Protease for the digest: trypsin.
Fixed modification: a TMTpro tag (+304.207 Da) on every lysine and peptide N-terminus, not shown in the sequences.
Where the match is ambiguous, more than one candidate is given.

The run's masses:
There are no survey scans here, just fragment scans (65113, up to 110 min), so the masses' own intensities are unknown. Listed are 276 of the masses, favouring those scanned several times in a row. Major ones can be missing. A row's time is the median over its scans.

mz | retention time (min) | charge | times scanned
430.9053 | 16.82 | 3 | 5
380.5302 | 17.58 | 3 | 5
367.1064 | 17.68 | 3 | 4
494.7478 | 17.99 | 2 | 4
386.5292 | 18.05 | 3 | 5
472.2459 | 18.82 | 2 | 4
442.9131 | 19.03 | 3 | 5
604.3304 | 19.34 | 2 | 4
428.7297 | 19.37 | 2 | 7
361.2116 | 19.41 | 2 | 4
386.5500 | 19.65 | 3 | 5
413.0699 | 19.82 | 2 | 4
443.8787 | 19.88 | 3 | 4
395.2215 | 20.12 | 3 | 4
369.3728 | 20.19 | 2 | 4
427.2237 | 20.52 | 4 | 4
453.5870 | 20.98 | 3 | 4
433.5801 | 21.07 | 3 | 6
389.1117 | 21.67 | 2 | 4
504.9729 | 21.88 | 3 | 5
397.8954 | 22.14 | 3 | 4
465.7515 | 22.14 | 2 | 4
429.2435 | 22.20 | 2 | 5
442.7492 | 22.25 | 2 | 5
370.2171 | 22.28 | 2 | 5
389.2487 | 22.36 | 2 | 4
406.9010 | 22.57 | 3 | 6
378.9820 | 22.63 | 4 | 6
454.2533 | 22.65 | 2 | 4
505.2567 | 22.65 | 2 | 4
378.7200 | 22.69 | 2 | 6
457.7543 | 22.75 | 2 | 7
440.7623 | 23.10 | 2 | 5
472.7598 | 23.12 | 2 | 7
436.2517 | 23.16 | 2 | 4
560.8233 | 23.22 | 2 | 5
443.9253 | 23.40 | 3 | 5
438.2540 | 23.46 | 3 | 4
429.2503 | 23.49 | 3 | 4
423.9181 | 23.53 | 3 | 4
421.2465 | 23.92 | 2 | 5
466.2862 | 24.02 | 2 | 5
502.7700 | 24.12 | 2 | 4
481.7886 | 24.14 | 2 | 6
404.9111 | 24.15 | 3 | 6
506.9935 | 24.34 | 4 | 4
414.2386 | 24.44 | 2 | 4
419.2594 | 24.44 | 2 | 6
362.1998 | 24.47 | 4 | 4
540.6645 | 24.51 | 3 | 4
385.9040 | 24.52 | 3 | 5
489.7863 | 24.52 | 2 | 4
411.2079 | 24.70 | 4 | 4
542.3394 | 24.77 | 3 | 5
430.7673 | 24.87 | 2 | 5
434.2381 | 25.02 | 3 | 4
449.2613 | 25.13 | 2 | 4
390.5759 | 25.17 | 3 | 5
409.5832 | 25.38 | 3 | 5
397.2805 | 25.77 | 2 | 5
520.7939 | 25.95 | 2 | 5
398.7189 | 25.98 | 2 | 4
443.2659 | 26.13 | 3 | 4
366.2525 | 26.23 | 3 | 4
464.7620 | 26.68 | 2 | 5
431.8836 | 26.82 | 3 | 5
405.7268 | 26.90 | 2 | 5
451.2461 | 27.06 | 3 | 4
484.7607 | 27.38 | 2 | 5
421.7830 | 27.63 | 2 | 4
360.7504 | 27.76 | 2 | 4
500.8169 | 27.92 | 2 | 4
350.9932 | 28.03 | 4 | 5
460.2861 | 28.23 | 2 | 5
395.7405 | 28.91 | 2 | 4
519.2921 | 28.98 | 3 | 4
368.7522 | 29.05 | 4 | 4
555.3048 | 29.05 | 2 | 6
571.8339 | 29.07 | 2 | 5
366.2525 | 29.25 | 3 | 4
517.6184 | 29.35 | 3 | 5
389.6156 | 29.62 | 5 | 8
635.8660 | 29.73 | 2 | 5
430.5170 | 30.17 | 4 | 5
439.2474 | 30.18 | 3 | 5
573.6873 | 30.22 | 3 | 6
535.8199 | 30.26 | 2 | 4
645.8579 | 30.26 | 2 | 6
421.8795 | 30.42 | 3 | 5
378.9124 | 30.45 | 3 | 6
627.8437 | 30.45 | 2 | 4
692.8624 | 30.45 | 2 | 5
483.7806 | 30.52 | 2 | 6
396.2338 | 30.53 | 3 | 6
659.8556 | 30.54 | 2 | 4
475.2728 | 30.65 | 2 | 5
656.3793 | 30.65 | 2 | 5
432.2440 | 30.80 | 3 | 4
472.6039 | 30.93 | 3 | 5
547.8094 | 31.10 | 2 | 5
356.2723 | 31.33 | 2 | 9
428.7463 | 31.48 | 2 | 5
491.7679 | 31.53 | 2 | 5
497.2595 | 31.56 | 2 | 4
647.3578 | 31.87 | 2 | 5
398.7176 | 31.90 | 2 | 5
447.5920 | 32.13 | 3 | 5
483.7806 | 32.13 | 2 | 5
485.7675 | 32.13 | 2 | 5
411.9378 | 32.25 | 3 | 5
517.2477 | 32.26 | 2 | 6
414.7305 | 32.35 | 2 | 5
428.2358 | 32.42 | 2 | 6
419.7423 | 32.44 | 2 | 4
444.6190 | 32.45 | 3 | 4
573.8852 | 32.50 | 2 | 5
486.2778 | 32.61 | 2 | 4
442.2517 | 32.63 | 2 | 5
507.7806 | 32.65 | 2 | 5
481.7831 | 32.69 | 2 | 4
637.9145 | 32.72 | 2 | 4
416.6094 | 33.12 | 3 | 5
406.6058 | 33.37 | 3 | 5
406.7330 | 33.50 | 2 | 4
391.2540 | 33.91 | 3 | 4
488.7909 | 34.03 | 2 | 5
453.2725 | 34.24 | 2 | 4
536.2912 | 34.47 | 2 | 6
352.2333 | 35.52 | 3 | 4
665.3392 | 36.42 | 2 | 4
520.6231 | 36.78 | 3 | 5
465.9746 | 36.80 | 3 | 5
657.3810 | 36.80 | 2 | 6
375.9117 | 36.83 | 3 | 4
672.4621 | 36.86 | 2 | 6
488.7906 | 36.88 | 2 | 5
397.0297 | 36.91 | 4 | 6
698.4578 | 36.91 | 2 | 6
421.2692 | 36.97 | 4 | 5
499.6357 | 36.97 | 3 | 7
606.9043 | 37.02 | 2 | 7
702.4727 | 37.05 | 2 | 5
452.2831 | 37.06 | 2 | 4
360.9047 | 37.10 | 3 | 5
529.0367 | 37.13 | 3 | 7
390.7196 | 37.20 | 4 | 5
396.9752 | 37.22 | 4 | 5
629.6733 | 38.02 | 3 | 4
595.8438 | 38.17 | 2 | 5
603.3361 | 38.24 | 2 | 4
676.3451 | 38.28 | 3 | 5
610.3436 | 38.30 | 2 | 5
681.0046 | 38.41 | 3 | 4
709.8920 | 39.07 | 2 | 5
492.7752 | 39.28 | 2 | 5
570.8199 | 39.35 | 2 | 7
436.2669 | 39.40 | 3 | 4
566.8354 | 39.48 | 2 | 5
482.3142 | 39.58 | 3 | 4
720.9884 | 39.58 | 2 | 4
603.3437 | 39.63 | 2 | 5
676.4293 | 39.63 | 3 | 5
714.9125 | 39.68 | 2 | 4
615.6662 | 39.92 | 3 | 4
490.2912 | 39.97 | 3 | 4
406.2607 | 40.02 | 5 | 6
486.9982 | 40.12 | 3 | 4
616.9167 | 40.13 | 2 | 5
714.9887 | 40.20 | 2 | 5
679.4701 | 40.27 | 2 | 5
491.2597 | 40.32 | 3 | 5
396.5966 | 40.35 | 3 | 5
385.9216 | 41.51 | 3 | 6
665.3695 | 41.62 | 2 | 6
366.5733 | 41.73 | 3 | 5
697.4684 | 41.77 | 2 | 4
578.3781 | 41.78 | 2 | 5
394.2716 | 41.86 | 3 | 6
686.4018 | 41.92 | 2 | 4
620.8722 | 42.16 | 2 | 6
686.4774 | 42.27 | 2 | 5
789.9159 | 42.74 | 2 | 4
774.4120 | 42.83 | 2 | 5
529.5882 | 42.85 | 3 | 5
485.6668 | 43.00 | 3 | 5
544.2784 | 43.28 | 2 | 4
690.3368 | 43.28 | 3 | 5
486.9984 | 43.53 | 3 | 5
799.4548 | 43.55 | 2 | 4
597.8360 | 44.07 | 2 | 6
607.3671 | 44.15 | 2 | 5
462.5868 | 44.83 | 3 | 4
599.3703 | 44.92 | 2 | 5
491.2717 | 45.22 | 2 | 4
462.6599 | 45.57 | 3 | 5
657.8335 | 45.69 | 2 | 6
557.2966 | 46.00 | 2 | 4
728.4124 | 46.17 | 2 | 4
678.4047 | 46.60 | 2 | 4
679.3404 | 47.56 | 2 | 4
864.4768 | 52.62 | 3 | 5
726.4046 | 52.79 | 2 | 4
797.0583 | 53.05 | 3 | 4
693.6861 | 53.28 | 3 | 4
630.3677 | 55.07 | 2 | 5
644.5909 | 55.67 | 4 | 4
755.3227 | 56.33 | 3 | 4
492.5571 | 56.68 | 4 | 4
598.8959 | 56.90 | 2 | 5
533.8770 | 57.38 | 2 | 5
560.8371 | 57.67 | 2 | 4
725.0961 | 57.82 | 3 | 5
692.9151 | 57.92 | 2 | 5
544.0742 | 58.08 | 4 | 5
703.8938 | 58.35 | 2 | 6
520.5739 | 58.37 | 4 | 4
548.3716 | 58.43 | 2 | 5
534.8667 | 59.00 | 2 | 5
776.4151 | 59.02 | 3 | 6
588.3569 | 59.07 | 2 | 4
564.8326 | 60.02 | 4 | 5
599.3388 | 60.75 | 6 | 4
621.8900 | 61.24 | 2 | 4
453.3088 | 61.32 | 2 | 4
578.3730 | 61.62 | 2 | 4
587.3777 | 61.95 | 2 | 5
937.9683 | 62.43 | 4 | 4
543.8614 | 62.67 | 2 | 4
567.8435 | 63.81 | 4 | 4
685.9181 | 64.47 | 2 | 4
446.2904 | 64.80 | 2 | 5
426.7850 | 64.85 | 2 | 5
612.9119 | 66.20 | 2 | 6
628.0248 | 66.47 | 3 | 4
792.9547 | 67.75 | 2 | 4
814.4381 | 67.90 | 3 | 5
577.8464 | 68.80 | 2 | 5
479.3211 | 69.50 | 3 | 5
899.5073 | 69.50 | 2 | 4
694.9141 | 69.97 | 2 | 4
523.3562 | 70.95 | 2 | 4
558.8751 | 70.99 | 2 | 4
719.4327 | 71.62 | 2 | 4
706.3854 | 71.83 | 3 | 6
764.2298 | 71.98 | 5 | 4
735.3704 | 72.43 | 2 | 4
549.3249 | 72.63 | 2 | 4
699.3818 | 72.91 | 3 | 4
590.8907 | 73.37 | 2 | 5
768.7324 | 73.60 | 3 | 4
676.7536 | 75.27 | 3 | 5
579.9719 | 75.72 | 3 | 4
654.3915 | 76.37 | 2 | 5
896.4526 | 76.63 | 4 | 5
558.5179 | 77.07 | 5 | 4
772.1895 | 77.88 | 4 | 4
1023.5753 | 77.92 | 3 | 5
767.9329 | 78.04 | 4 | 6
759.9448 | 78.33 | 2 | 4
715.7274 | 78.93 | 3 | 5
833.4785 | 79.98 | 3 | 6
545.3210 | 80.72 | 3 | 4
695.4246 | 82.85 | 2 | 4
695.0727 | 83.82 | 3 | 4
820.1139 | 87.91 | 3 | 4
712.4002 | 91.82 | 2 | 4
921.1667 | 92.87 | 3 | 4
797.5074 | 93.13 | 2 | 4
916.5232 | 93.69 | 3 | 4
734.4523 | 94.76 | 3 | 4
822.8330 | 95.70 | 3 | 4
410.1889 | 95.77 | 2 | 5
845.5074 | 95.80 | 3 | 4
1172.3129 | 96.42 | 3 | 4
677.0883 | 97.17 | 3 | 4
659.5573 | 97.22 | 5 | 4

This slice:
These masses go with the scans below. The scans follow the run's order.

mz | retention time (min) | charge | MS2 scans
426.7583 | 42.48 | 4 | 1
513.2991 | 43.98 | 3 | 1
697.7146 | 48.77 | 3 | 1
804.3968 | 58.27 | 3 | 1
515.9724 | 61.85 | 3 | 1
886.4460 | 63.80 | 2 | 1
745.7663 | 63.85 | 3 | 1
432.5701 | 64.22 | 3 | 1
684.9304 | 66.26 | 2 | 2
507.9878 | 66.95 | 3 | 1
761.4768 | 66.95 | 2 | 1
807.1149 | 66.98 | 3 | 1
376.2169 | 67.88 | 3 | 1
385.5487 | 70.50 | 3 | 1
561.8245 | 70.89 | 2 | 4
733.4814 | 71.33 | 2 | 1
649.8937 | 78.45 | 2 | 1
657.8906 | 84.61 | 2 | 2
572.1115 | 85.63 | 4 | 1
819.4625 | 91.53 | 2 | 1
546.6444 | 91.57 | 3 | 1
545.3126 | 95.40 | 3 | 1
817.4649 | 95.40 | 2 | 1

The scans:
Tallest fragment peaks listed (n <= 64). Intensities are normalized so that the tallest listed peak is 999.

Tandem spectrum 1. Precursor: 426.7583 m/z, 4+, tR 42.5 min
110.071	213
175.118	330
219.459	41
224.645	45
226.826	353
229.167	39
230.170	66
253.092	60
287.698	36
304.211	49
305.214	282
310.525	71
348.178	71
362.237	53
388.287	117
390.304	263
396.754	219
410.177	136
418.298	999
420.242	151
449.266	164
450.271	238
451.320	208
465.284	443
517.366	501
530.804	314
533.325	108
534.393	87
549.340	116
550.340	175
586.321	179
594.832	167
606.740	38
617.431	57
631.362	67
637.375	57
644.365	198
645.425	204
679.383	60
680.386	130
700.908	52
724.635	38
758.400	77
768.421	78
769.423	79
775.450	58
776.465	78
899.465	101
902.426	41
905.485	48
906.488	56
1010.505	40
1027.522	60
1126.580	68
Potential peptides: unassigned

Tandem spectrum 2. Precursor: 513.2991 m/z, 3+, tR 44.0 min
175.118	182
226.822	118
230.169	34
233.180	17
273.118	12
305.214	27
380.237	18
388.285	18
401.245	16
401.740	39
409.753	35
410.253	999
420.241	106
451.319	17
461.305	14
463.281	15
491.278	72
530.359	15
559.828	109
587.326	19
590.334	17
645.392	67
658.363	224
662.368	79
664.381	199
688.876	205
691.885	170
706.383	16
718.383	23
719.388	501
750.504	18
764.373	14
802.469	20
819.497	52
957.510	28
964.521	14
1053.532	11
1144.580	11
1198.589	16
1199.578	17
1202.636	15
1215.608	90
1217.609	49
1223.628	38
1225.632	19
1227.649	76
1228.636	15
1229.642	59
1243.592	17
Potential peptides:
#1 DALDPKDR (confidence 0.65)
Interpreted peaks: 175.118 y1 +R, 819.497 y4 +PKD, 410.253 y4^2, 559.828 y7^2 +ALD, 420.241 b1 +D, 491.278 b2 +A, 719.388 b4 +LD, 273.118 y2-NH3, 802.469 y4-NH3, 401.245 y4-H2O^2, 401.740 y4-NH3^2, 463.281 a2, 530.359 internal PK, 645.392 internal DPK, 305.214 tag ion

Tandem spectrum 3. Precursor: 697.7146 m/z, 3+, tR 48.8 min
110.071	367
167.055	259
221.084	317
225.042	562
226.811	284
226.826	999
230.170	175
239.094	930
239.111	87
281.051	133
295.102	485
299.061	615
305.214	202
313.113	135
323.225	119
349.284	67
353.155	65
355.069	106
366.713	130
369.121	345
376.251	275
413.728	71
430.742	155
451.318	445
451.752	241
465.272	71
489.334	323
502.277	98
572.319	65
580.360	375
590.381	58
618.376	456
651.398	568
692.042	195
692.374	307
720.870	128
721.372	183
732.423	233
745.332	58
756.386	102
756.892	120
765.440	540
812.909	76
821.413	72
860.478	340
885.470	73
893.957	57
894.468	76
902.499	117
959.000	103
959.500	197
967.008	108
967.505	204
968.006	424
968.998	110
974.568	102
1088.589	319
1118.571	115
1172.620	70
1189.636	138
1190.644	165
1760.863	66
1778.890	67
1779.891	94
Potential peptides:
#1 ALENQIDTHNAEK (confidence 0.99)
Interpreted peaks: 451.318 y1 +K, 580.360 y2 +E, 651.398 y3 +A, 765.440 y4 +N, 902.499 y5 +H, 451.752 y5^2, 502.277 y6^2 +T, 1118.571 y7 +D, 376.251 b1 +A, 489.334 b2 +L, 618.376 b3 +E, 732.423 b4 +N, 860.478 b5 +Q, 1088.589 b7 +ID, 1189.636 b8 +T, 720.870 b10^2 +HN, 756.386 b11^2 +A, 885.470 y5-NH3, 590.381 a3, 692.042 precursor-NH3^3, 353.155 internal THN, 110.071 immonium H, 305.214 tag ion, 692.374 precursor-NH3^3+i, 721.372 b10^2+i, 756.892 b11^2+i, 1190.644 b8+i

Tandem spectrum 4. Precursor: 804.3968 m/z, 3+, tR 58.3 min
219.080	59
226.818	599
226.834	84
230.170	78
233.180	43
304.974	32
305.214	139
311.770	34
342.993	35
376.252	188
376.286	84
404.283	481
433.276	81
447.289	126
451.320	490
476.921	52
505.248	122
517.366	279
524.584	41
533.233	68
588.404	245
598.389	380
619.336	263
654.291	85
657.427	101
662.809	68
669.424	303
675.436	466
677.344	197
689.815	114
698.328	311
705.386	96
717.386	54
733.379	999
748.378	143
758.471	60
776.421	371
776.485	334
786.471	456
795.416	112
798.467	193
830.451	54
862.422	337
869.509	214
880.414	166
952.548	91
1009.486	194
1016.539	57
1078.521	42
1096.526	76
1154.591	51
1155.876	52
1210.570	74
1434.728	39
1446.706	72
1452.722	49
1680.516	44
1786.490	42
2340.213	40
Potential peptides:
#1 QEDANFSNNAM[+15.9949]AEAFK (confidence 0.99)
Interpreted peaks: 451.320 y1 +K, 598.389 y2 +F, 669.424 y3 +A, 798.467 y4 +E, 869.509 y5 +A, 1016.539 y6 +M[+15.9949], 433.276 b1 +Q, 677.344 b3 +ED, 748.378 b4 +A, 862.422 b5 +N, 1009.486 b6 +F, 1096.526 b7 +S, 1210.570 b8 +N, 952.548 y6-CH4SO, 1078.521 b7-H2O, 305.214 tag ion

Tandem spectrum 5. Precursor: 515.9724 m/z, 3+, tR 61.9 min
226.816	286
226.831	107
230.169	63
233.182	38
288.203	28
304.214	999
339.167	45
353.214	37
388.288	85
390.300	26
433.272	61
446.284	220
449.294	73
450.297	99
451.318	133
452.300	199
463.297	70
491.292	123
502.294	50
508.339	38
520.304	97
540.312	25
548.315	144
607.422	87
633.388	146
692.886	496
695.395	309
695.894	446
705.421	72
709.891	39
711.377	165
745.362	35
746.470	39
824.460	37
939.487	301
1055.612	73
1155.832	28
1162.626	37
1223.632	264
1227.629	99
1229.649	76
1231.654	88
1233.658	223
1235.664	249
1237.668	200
Potential peptides:
#1 WGYLDKR (confidence 0.90)
Interpreted peaks: 607.422 y2 +KR, 304.214 y2^2, 1055.612 y6, 491.292 b1 +W, 548.315 b2 +G, 711.377 b3 +Y, 824.460 b4 +L, 939.487 b5 +D, 705.421 y3-NH3, 353.214 y3-NH3^2, 463.297 a1

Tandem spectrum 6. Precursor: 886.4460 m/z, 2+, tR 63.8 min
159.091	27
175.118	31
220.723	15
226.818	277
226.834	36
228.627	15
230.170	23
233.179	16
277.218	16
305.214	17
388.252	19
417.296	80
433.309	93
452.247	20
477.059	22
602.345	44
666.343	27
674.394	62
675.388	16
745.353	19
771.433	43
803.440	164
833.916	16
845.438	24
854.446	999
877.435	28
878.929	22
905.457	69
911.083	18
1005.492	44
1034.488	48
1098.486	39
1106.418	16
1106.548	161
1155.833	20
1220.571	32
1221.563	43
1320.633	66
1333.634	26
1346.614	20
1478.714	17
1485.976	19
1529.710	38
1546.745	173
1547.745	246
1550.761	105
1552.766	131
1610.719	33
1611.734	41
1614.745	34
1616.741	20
Potential peptides:
#1 M[+15.9949]VDTSDEWIVTR (confidence 0.99)
Interpreted peaks: 175.118 y1 +R, 674.394 y5, 803.440 y6 +E, 1005.492 y8 +SD, 1106.548 y9 +T, 1221.563 y10 +D, 1320.633 y11 +V, 452.247 b1 +M[+15.9949], 666.343 b3 +VD, 1098.486 b7, 602.345 b3-CH4SO, 1034.488 b7-CH4SO, 1220.571 b8-CH4SO, 1478.714 b10-H2O, 854.446 precursor-CH4SO^2, 877.435 precursor-H2O^2, 159.091 immonium W, 305.214 tag ion

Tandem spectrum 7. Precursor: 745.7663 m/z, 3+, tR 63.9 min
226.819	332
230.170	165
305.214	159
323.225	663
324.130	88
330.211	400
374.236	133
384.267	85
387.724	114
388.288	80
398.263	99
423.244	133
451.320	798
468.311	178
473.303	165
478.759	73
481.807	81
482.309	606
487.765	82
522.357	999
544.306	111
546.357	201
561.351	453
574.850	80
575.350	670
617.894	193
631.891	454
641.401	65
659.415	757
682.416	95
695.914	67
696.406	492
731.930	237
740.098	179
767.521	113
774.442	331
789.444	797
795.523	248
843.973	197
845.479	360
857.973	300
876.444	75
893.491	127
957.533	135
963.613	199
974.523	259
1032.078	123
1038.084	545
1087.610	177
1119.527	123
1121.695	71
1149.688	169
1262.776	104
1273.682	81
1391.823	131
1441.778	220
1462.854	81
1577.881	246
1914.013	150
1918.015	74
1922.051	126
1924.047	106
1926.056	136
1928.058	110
Potential peptides: no peptide assigned

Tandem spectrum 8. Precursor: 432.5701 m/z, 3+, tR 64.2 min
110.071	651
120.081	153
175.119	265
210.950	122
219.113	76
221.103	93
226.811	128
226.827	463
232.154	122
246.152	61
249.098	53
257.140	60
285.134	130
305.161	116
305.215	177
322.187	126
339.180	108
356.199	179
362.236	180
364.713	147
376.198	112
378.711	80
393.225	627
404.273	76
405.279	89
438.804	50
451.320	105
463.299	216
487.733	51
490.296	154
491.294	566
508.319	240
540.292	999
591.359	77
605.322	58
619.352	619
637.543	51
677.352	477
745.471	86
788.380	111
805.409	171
Potential peptides:
#1 WQHFAFR (confidence 0.99)
Interpreted peaks: 175.119 y1 +R, 322.187 y2 +F, 393.225 y3 +A, 540.292 y4 +F, 677.352 y5 +H, 339.180 y5^2, 805.409 y6 +Q, 491.294 b1 +W, 619.352 b2 +Q, 378.711 b3^2 +H, 305.161 y2-NH3, 376.198 y3-NH3, 788.380 y6-NH3, 463.299 a1, 591.359 a2, 219.113 internal FA, 257.140 internal HF-CO, 285.134 internal HF, 110.071 immonium H, 120.081 immonium F, 305.215 tag ion

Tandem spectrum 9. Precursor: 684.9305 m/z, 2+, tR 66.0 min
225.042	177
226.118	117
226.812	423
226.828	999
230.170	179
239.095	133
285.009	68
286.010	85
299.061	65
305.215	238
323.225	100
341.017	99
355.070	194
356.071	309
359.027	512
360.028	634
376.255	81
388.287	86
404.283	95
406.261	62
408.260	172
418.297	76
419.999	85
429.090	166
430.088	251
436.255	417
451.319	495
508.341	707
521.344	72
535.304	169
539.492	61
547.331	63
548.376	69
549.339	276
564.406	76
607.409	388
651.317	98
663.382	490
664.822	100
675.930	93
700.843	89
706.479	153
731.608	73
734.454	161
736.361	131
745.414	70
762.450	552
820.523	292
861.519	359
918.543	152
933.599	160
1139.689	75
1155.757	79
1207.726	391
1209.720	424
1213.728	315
Potential peptides:
#1 MINVVGK (confidence 0.99)
Interpreted peaks: 451.319 y1 +K, 508.341 y2 +G, 607.409 y3 +V, 706.479 y4 +V, 820.523 y5 +N, 933.599 y6 +I, 436.255 b1 +M, 549.339 b2 +I, 663.382 b3 +N, 762.450 b4 +V, 861.519 b5 +V, 918.543 b6 +G, 408.260 a1, 521.344 a2, 734.454 a4, 675.930 precursor-H2O^2, 305.215 tag ion

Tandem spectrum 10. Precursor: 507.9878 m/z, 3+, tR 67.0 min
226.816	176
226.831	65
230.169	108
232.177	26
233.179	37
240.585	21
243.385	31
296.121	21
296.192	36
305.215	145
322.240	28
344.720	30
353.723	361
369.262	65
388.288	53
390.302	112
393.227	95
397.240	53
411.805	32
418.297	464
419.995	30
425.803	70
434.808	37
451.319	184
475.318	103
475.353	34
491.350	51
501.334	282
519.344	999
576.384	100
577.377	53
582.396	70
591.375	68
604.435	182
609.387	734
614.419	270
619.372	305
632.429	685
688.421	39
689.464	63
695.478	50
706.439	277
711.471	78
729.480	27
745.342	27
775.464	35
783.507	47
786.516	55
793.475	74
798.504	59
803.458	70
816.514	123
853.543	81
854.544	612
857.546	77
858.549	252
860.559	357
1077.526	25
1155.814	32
Potential peptides:
#1 ITIPSPTGK (confidence 0.99)
Interpreted peaks: 451.319 y1 +K, 609.387 y3 +TG, 706.439 y4 +P, 353.723 y4^2, 793.475 y5 +S, 397.240 y5^2, 418.297 b1 +I, 519.344 b2 +T, 632.429 b3 +I, 729.480 b4 +P, 816.514 b5 +S, 591.375 y3-H2O, 296.192 y3-H2O^2, 344.720 y4-H2O^2, 775.464 y5-H2O, 501.334 b2-H2O, 614.419 b3-H2O, 711.471 b4-H2O, 798.504 b5-H2O, 390.302 a1, 491.350 a2, 604.435 a3, 305.215 tag ion

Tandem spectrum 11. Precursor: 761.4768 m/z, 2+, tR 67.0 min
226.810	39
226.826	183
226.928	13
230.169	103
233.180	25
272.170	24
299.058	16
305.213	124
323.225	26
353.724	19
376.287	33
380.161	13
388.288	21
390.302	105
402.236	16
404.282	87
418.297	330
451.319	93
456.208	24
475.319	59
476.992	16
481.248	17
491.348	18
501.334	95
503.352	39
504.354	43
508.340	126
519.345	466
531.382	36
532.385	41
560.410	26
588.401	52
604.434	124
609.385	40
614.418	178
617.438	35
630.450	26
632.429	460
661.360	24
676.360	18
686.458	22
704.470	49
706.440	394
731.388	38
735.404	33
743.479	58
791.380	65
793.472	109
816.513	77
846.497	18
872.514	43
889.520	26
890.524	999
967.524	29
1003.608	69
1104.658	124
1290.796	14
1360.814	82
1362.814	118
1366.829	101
Same neutral mass as scan 10, at another charge and at about the same time. Recurring here: scan 10's b2, b3, b5, y1, y3, y4, y4^2 and y5.
Potential peptides:
#1 ITIPSPTGK (confidence 0.99)
Interpreted peaks: 451.319 y1 +K, 508.340 y2 +G, 609.385 y3 +T, 706.440 y4 +P, 353.724 y4^2, 793.472 y5 +S, 890.524 y6 +P, 1003.608 y7 +I, 1104.658 y8 +T, 418.297 b1 +I, 519.345 b2 +T, 632.429 b3 +I, 816.513 b5 +PS, 872.514 y6-H2O, 501.334 b2-H2O, 614.418 b3-H2O, 390.302 a1, 491.348 a2, 604.434 a3, 305.213 tag ion

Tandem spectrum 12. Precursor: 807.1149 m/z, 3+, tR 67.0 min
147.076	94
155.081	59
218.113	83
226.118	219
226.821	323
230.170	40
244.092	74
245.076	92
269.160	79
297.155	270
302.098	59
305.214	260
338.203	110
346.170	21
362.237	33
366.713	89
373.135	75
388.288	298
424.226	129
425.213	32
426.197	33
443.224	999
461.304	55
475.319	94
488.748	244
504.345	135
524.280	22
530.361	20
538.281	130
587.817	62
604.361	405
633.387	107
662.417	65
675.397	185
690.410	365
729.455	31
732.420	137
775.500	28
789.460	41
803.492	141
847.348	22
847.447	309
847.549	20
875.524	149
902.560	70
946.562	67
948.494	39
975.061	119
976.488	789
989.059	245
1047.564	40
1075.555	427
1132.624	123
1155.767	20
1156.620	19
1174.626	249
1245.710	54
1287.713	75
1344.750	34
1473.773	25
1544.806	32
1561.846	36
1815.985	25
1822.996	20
Potential peptides:
#1 GLEAGDEVVIGEAKPGAAQ (confidence 0.99)
Interpreted peaks: 147.076 y1 +Q, 218.113 y2 +A, 346.170 y4 +GA, 443.224 y5 +P, 875.524 y6 +K, 946.562 y7 +A, 1132.624 y9 +GE, 1245.710 y10 +I, 1815.985 y16, 362.237 b1 +G, 475.319 b2 +L, 604.361 b3 +E, 675.397 b4 +A, 732.420 b5 +G, 847.447 b6 +D, 976.488 b7 +E, 1075.555 b8 +V, 1174.626 b9 +V, 1287.713 b10 +I, 1473.773 b12 +GE, 1544.806 b13 +A, 989.059 b14^2 +K, 426.197 y5-NH3, 1156.620 b9-H2O, 948.494 a7, 1047.564 a8, 155.081 internal PG, 226.118 internal PGA, 244.092 internal AGD, 245.076 internal DE, 297.155 internal PGAA, 302.098 internal GDE, 373.135 internal EAGD, 504.345 internal AK, 530.361 internal KP, 633.387 internal EAK, 690.410 internal GEAK, 305.214 tag ion

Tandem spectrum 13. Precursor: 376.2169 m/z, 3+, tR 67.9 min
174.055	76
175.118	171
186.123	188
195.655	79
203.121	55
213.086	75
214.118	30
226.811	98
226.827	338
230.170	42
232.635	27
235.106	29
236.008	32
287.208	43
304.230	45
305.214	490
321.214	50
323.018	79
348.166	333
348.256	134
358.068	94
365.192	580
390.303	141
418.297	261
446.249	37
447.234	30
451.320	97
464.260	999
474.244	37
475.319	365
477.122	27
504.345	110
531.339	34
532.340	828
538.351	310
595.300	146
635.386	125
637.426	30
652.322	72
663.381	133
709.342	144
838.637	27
Potential peptides:
#1 LGGMVW[+3.9949]R (confidence 0.90)
Interpreted peaks: 175.118 y1 +R, 365.192 y2 +W[+3.9949], 464.260 y3 +V, 232.635 y3^2, 595.300 y4 +M, 652.322 y5 +G, 709.342 y6 +G, 418.297 b1 +L, 475.319 b2 +G, 532.340 b3 +G, 663.381 b4 +M, 348.166 y2-NH3, 446.249 y3-H2O, 447.234 y3-NH3, 390.303 a1, 504.345 a3, 635.386 a4, 305.214 tag ion

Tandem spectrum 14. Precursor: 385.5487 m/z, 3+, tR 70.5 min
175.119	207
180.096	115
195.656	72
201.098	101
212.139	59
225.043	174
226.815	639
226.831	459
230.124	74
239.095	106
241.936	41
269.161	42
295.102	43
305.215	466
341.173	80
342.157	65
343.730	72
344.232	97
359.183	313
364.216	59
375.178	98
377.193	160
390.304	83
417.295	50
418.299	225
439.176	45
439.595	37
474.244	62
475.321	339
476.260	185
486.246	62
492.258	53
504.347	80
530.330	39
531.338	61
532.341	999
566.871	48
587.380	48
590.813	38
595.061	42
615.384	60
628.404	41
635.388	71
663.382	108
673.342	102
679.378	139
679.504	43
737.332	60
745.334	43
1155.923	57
Relative to scan 13, this peptide measures about 28.00 Da heavier. The peaks in common include that scan's b1, b2, b3 and y1. Moved by the same mass: that scan's y6 to 737.332.
Potential peptides:
#1 LGGM[+15.9949]VW[+15.9949]R (confidence 0.90)
Interpreted peaks: 175.119 y1 +R, 377.193 y2 +W[+15.9949], 476.260 y3 +V, 737.332 y6 +GGM[+15.9949], 418.299 b1 +L, 475.321 b2 +G, 532.341 b3 +G, 679.378 b4 +M[+15.9949], 359.183 y2-H2O, 230.124 y3-NH3^2, 673.342 y6-CH4SO, 390.304 a1, 504.347 a3, 364.216 precursor-CH4SO^3, 305.215 tag ion

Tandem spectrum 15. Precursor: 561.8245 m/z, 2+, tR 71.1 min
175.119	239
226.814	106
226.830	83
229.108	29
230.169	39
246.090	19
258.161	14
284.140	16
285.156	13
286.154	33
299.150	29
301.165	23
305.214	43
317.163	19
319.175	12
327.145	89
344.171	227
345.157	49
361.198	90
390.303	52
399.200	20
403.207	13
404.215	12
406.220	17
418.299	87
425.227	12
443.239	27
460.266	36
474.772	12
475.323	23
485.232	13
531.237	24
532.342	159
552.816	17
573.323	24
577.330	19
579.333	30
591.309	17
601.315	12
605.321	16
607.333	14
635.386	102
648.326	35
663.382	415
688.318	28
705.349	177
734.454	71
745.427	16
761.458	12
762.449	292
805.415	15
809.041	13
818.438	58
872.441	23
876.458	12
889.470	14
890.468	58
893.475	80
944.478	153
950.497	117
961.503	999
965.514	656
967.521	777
Relative to scan 13, this peptide measures about 3.99 Da lighter. Recurring here: scan 13's b1, b2, b3, b4 and y1. Moved by the same mass: scan 13's y2 to 361.198, y3 to 460.266, y4 to 591.309, y5 to 648.326, y6 to 705.349.
Potential peptides:
#1 LGGMVWR (confidence 0.99)
Interpreted peaks: 175.119 y1 +R, 361.198 y2 +W, 460.266 y3 +V, 591.309 y4 +M, 648.326 y5 +G, 705.349 y6 +G, 418.299 b1 +L, 475.323 b2 +G, 532.342 b3 +G, 663.382 b4 +M, 762.449 b5 +V, 344.171 y2-NH3, 443.239 y3-NH3, 688.318 y6-NH3, 390.303 a1, 635.386 a4, 734.454 a5, 552.816 precursor-H2O^2, 246.090 internal GGM, 345.157 internal GGMV, 305.214 tag ion

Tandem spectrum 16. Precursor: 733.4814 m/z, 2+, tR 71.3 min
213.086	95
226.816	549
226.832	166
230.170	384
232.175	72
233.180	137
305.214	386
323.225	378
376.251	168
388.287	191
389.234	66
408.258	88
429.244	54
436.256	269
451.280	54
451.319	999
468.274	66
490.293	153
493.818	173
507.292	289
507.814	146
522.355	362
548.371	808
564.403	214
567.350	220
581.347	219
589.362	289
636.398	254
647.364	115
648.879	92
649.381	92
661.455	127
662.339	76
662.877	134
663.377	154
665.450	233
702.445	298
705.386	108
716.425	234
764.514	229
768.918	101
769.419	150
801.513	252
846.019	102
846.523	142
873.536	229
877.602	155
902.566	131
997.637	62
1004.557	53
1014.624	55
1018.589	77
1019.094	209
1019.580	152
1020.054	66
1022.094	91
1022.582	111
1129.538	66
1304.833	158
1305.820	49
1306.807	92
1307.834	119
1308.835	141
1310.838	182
Potential peptides:
#1 ANVIVTLK (confidence 0.99)
Interpreted peaks: 451.319 y1 +K, 564.403 y2 +L, 665.450 y3 +T, 764.514 y4 +V, 877.602 y5 +I, 376.251 b1 +A, 490.293 b2 +N, 589.362 b3 +V, 702.445 b4 +I, 801.513 b5 +V, 902.566 b6 +T, 997.637 b7-H2O, 305.214 tag ion

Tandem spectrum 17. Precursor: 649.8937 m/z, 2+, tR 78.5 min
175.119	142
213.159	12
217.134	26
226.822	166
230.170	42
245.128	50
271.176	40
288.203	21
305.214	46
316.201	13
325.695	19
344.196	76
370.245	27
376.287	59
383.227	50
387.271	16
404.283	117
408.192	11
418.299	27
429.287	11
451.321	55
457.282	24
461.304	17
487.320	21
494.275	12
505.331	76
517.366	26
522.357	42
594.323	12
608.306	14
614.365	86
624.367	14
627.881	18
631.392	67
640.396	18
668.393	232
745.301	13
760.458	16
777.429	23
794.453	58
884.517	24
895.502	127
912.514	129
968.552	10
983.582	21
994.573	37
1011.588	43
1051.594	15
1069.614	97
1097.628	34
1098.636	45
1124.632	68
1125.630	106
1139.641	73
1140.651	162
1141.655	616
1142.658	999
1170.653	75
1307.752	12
Potential peptides:
#1 VTYPFVLR (confidence 0.99)
Interpreted peaks: 175.119 y1 +R, 288.203 y2 +L, 387.271 y3 +V, 631.392 y5 +PF, 316.201 y5^2, 794.453 y6 +Y, 895.502 y7 +T, 404.283 b1 +V, 505.331 b2 +T, 668.393 b3 +Y, 912.514 b5 +PF, 1011.588 b6 +V, 271.176 y2-NH3, 370.245 y3-NH3, 614.365 y5-NH3, 777.429 y6-NH3, 487.320 b2-H2O, 376.287 a1, 640.396 a3, 884.517 a5, 983.582 a6, 344.196 internal PFV, 408.192 internal YPF, 457.282 internal PFVL, 305.214 tag ion

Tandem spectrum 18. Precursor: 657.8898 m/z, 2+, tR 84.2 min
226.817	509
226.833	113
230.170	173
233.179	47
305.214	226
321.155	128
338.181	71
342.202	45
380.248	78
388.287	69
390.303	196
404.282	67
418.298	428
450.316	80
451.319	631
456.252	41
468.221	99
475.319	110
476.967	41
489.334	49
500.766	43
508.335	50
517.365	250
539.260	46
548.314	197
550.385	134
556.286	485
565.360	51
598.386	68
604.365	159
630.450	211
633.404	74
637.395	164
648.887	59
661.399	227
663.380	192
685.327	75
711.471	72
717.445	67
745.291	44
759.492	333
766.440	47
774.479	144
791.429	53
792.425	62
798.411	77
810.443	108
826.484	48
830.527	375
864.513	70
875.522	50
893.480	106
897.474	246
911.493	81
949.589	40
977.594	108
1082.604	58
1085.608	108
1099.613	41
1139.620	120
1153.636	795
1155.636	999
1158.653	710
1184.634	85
Potential peptides:
#1 IVLEAFYR (confidence 0.65)
#2 IVIEAFYR (confidence 0.35)
Interpreted peaks (best match): 338.181 y2 +YR, 556.286 y4 +AF, 685.327 y5 +E, 798.411 y6 +L, 897.474 y7 +V, 418.298 b1 +I, 517.365 b2 +V, 630.450 b3 +L, 759.492 b4 +E, 830.527 b5 +A, 977.594 b6 +F, 321.155 y2-NH3, 468.221 y3-NH3, 539.260 y4-NH3, 390.303 a1, 648.887 precursor-H2O^2, 342.202 internal VLE, 305.214 tag ion

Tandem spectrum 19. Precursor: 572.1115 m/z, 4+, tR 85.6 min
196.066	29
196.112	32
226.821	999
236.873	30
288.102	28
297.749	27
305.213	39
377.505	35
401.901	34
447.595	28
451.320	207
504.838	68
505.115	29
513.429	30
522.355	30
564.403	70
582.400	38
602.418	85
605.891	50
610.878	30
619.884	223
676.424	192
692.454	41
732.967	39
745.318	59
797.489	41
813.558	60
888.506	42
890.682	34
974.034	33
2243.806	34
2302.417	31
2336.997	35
Potential peptides:
#1 KTGITELLEQIK (confidence 0.99)
Interpreted peaks: 451.320 y1 +K, 564.403 y2 +I, 504.838 b4^2, 619.884 b6^2 +TE, 676.424 b7^2 +L, 732.967 b8^2 +L, 797.489 b9^2 +E, 610.878 b6-H2O^2, 305.213 tag ion

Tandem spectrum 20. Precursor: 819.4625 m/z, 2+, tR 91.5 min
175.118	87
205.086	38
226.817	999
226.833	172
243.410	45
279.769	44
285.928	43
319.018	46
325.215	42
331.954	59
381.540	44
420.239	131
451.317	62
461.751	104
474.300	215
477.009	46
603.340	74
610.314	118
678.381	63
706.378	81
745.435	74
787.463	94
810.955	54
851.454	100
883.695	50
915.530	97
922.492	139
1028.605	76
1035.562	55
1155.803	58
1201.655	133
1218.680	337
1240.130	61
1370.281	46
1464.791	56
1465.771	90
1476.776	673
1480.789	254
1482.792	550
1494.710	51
Potential peptides:
#1 DW[+3.9949]LQAIESVIR (confidence 0.90)
Interpreted peaks: 175.118 y1 +R, 474.300 y4 +SVI, 603.340 y5 +E, 787.463 y7 +AI, 1028.605 y9 +LQ, 1218.680 y10 +W[+3.9949], 420.239 b1 +D, 610.314 b2 +W[+3.9949], 851.454 b4 +LQ, 922.492 b5 +A, 1201.655 y10-NH3

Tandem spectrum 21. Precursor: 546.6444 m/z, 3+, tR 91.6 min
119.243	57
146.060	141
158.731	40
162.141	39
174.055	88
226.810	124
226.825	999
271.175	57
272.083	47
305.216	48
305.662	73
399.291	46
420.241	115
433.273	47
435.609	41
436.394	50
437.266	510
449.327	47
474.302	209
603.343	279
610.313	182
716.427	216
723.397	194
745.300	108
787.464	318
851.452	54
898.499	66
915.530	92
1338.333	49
The same neutral mass as scan 20, in a different charge state and at about the same time. Shared peaks include scan 20's b1, b2, b4, y4, y5 and y7.
Potential peptides:
#1 DW[+3.9949]LQAIESVIR (confidence 0.90)
Interpreted peaks: 474.302 y4, 603.343 y5 +E, 716.427 y6 +I, 787.464 y7 +A, 915.530 y8 +Q, 420.241 b1 +D, 610.313 b2 +W[+3.9949], 723.397 b3 +L, 851.452 b4 +Q, 271.175 y2-NH3, 898.499 y8-NH3

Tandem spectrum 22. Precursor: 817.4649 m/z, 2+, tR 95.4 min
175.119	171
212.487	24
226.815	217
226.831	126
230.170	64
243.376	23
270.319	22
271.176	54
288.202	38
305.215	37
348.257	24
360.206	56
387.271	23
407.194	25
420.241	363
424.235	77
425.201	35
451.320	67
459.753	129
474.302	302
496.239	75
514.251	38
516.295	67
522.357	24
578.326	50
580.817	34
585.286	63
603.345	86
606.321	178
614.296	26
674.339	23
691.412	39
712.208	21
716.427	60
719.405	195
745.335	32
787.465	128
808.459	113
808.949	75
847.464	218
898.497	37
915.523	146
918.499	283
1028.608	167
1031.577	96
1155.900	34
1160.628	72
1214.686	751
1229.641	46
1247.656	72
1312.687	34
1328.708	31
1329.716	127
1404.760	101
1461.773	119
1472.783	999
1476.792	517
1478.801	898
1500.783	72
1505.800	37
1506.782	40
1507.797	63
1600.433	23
Relative to scan 20, the neutral mass is about 4.00 Da lighter. Recurring here: that scan's b1, y1, y4, y5, y7 and y9. Moved by the same mass: scan 20's b2 to 606.321, b4 to 847.464, b5 to 918.499, y10 to 1214.686.
Potential peptides:
#1 DWLQAIESVIR (confidence 0.99)
Interpreted peaks: 175.119 y1 +R, 288.202 y2 +I, 387.271 y3 +V, 474.302 y4 +S, 603.345 y5 +E, 716.427 y6 +I, 787.465 y7 +A, 915.523 y8 +Q, 1028.608 y9 +L, 1214.686 y10 +W, 420.241 b1 +D, 606.321 b2 +W, 719.405 b3 +L, 847.464 b4 +Q, 918.499 b5 +A, 1031.577 b6 +I, 1160.628 b7 +E, 1247.656 b8 +S, 271.176 y2-NH3, 898.497 y8-NH3, 1229.641 b8-H2O, 1328.708 b9-H2O, 578.326 a2, 691.412 a3, 808.459 precursor-H2O^2, 808.949 precursor-NH3^2, 305.215 tag ion

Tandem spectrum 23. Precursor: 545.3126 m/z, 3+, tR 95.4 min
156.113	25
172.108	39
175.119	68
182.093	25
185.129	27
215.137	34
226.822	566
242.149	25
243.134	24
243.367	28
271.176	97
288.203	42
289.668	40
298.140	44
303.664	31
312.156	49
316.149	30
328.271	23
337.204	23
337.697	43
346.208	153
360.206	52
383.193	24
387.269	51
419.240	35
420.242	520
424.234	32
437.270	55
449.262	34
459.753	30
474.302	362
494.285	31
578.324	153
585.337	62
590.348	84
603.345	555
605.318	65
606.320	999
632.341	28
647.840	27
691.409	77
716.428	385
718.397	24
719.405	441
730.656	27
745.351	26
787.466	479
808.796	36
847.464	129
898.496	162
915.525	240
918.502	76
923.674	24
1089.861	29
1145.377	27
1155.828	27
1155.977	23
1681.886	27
The same neutral mass as scan 22, in a different charge state and at about the same time. Recurring here: scan 22's y1, y2, y3, y4, y5, y6, y7 and y8.
Potential peptides:
#1 DWLQAIESVIR (confidence 0.99)
Interpreted peaks: 175.119 y1 +R, 288.203 y2 +I, 387.269 y3 +V, 474.302 y4 +S, 603.345 y5 +E, 716.428 y6 +I, 787.466 y7 +A, 915.525 y8 +Q, 420.242 b1 +D, 606.320 b2 +W, 719.405 b3 +L, 847.464 b4 +Q, 918.502 b5 +A, 271.176 y2-NH3, 585.337 y5-H2O, 898.496 y8-NH3, 449.262 y8-H2O^2, 578.324 a2, 691.409 a3, 185.129 internal AI, 215.137 internal IE-CO, 242.149 internal LQ, 243.134 internal IE, 298.140 internal ESV-H2O, 316.149 internal ESV

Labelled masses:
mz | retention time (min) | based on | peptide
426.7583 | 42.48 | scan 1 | unlabelled
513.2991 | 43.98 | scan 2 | DALDPKDR (uncertain)
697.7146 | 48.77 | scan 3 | ALENQIDTHNAEK
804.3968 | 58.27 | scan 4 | QEDANFSNNAM[+15.9949]AEAFK
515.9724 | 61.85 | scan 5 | WGYLDKR
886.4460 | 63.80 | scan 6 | M[+15.9949]VDTSDEWIVTR
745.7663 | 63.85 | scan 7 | unlabelled
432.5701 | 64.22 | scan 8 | WQHFAFR
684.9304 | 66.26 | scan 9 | MINVVGK
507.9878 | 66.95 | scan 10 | ITIPSPTGK
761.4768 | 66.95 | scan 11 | ITIPSPTGK
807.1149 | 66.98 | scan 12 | GLEAGDEVVIGEAKPGAAQ
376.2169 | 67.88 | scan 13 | LGGMVW[+3.9949]R
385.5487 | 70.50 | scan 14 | LGGM[+15.9949]VW[+15.9949]R
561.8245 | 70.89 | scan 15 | LGGMVWR
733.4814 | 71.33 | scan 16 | ANVIVTLK
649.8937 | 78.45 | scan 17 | VTYPFVLR
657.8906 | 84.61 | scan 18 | IVLEAFYR (I or L uncertain)
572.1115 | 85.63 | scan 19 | KTGITELLEQIK
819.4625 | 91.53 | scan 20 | DW[+3.9949]LQAIESVIR
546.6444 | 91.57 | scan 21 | DW[+3.9949]LQAIESVIR
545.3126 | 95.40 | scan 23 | DWLQAIESVIR
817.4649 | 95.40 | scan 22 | DWLQAIESVIR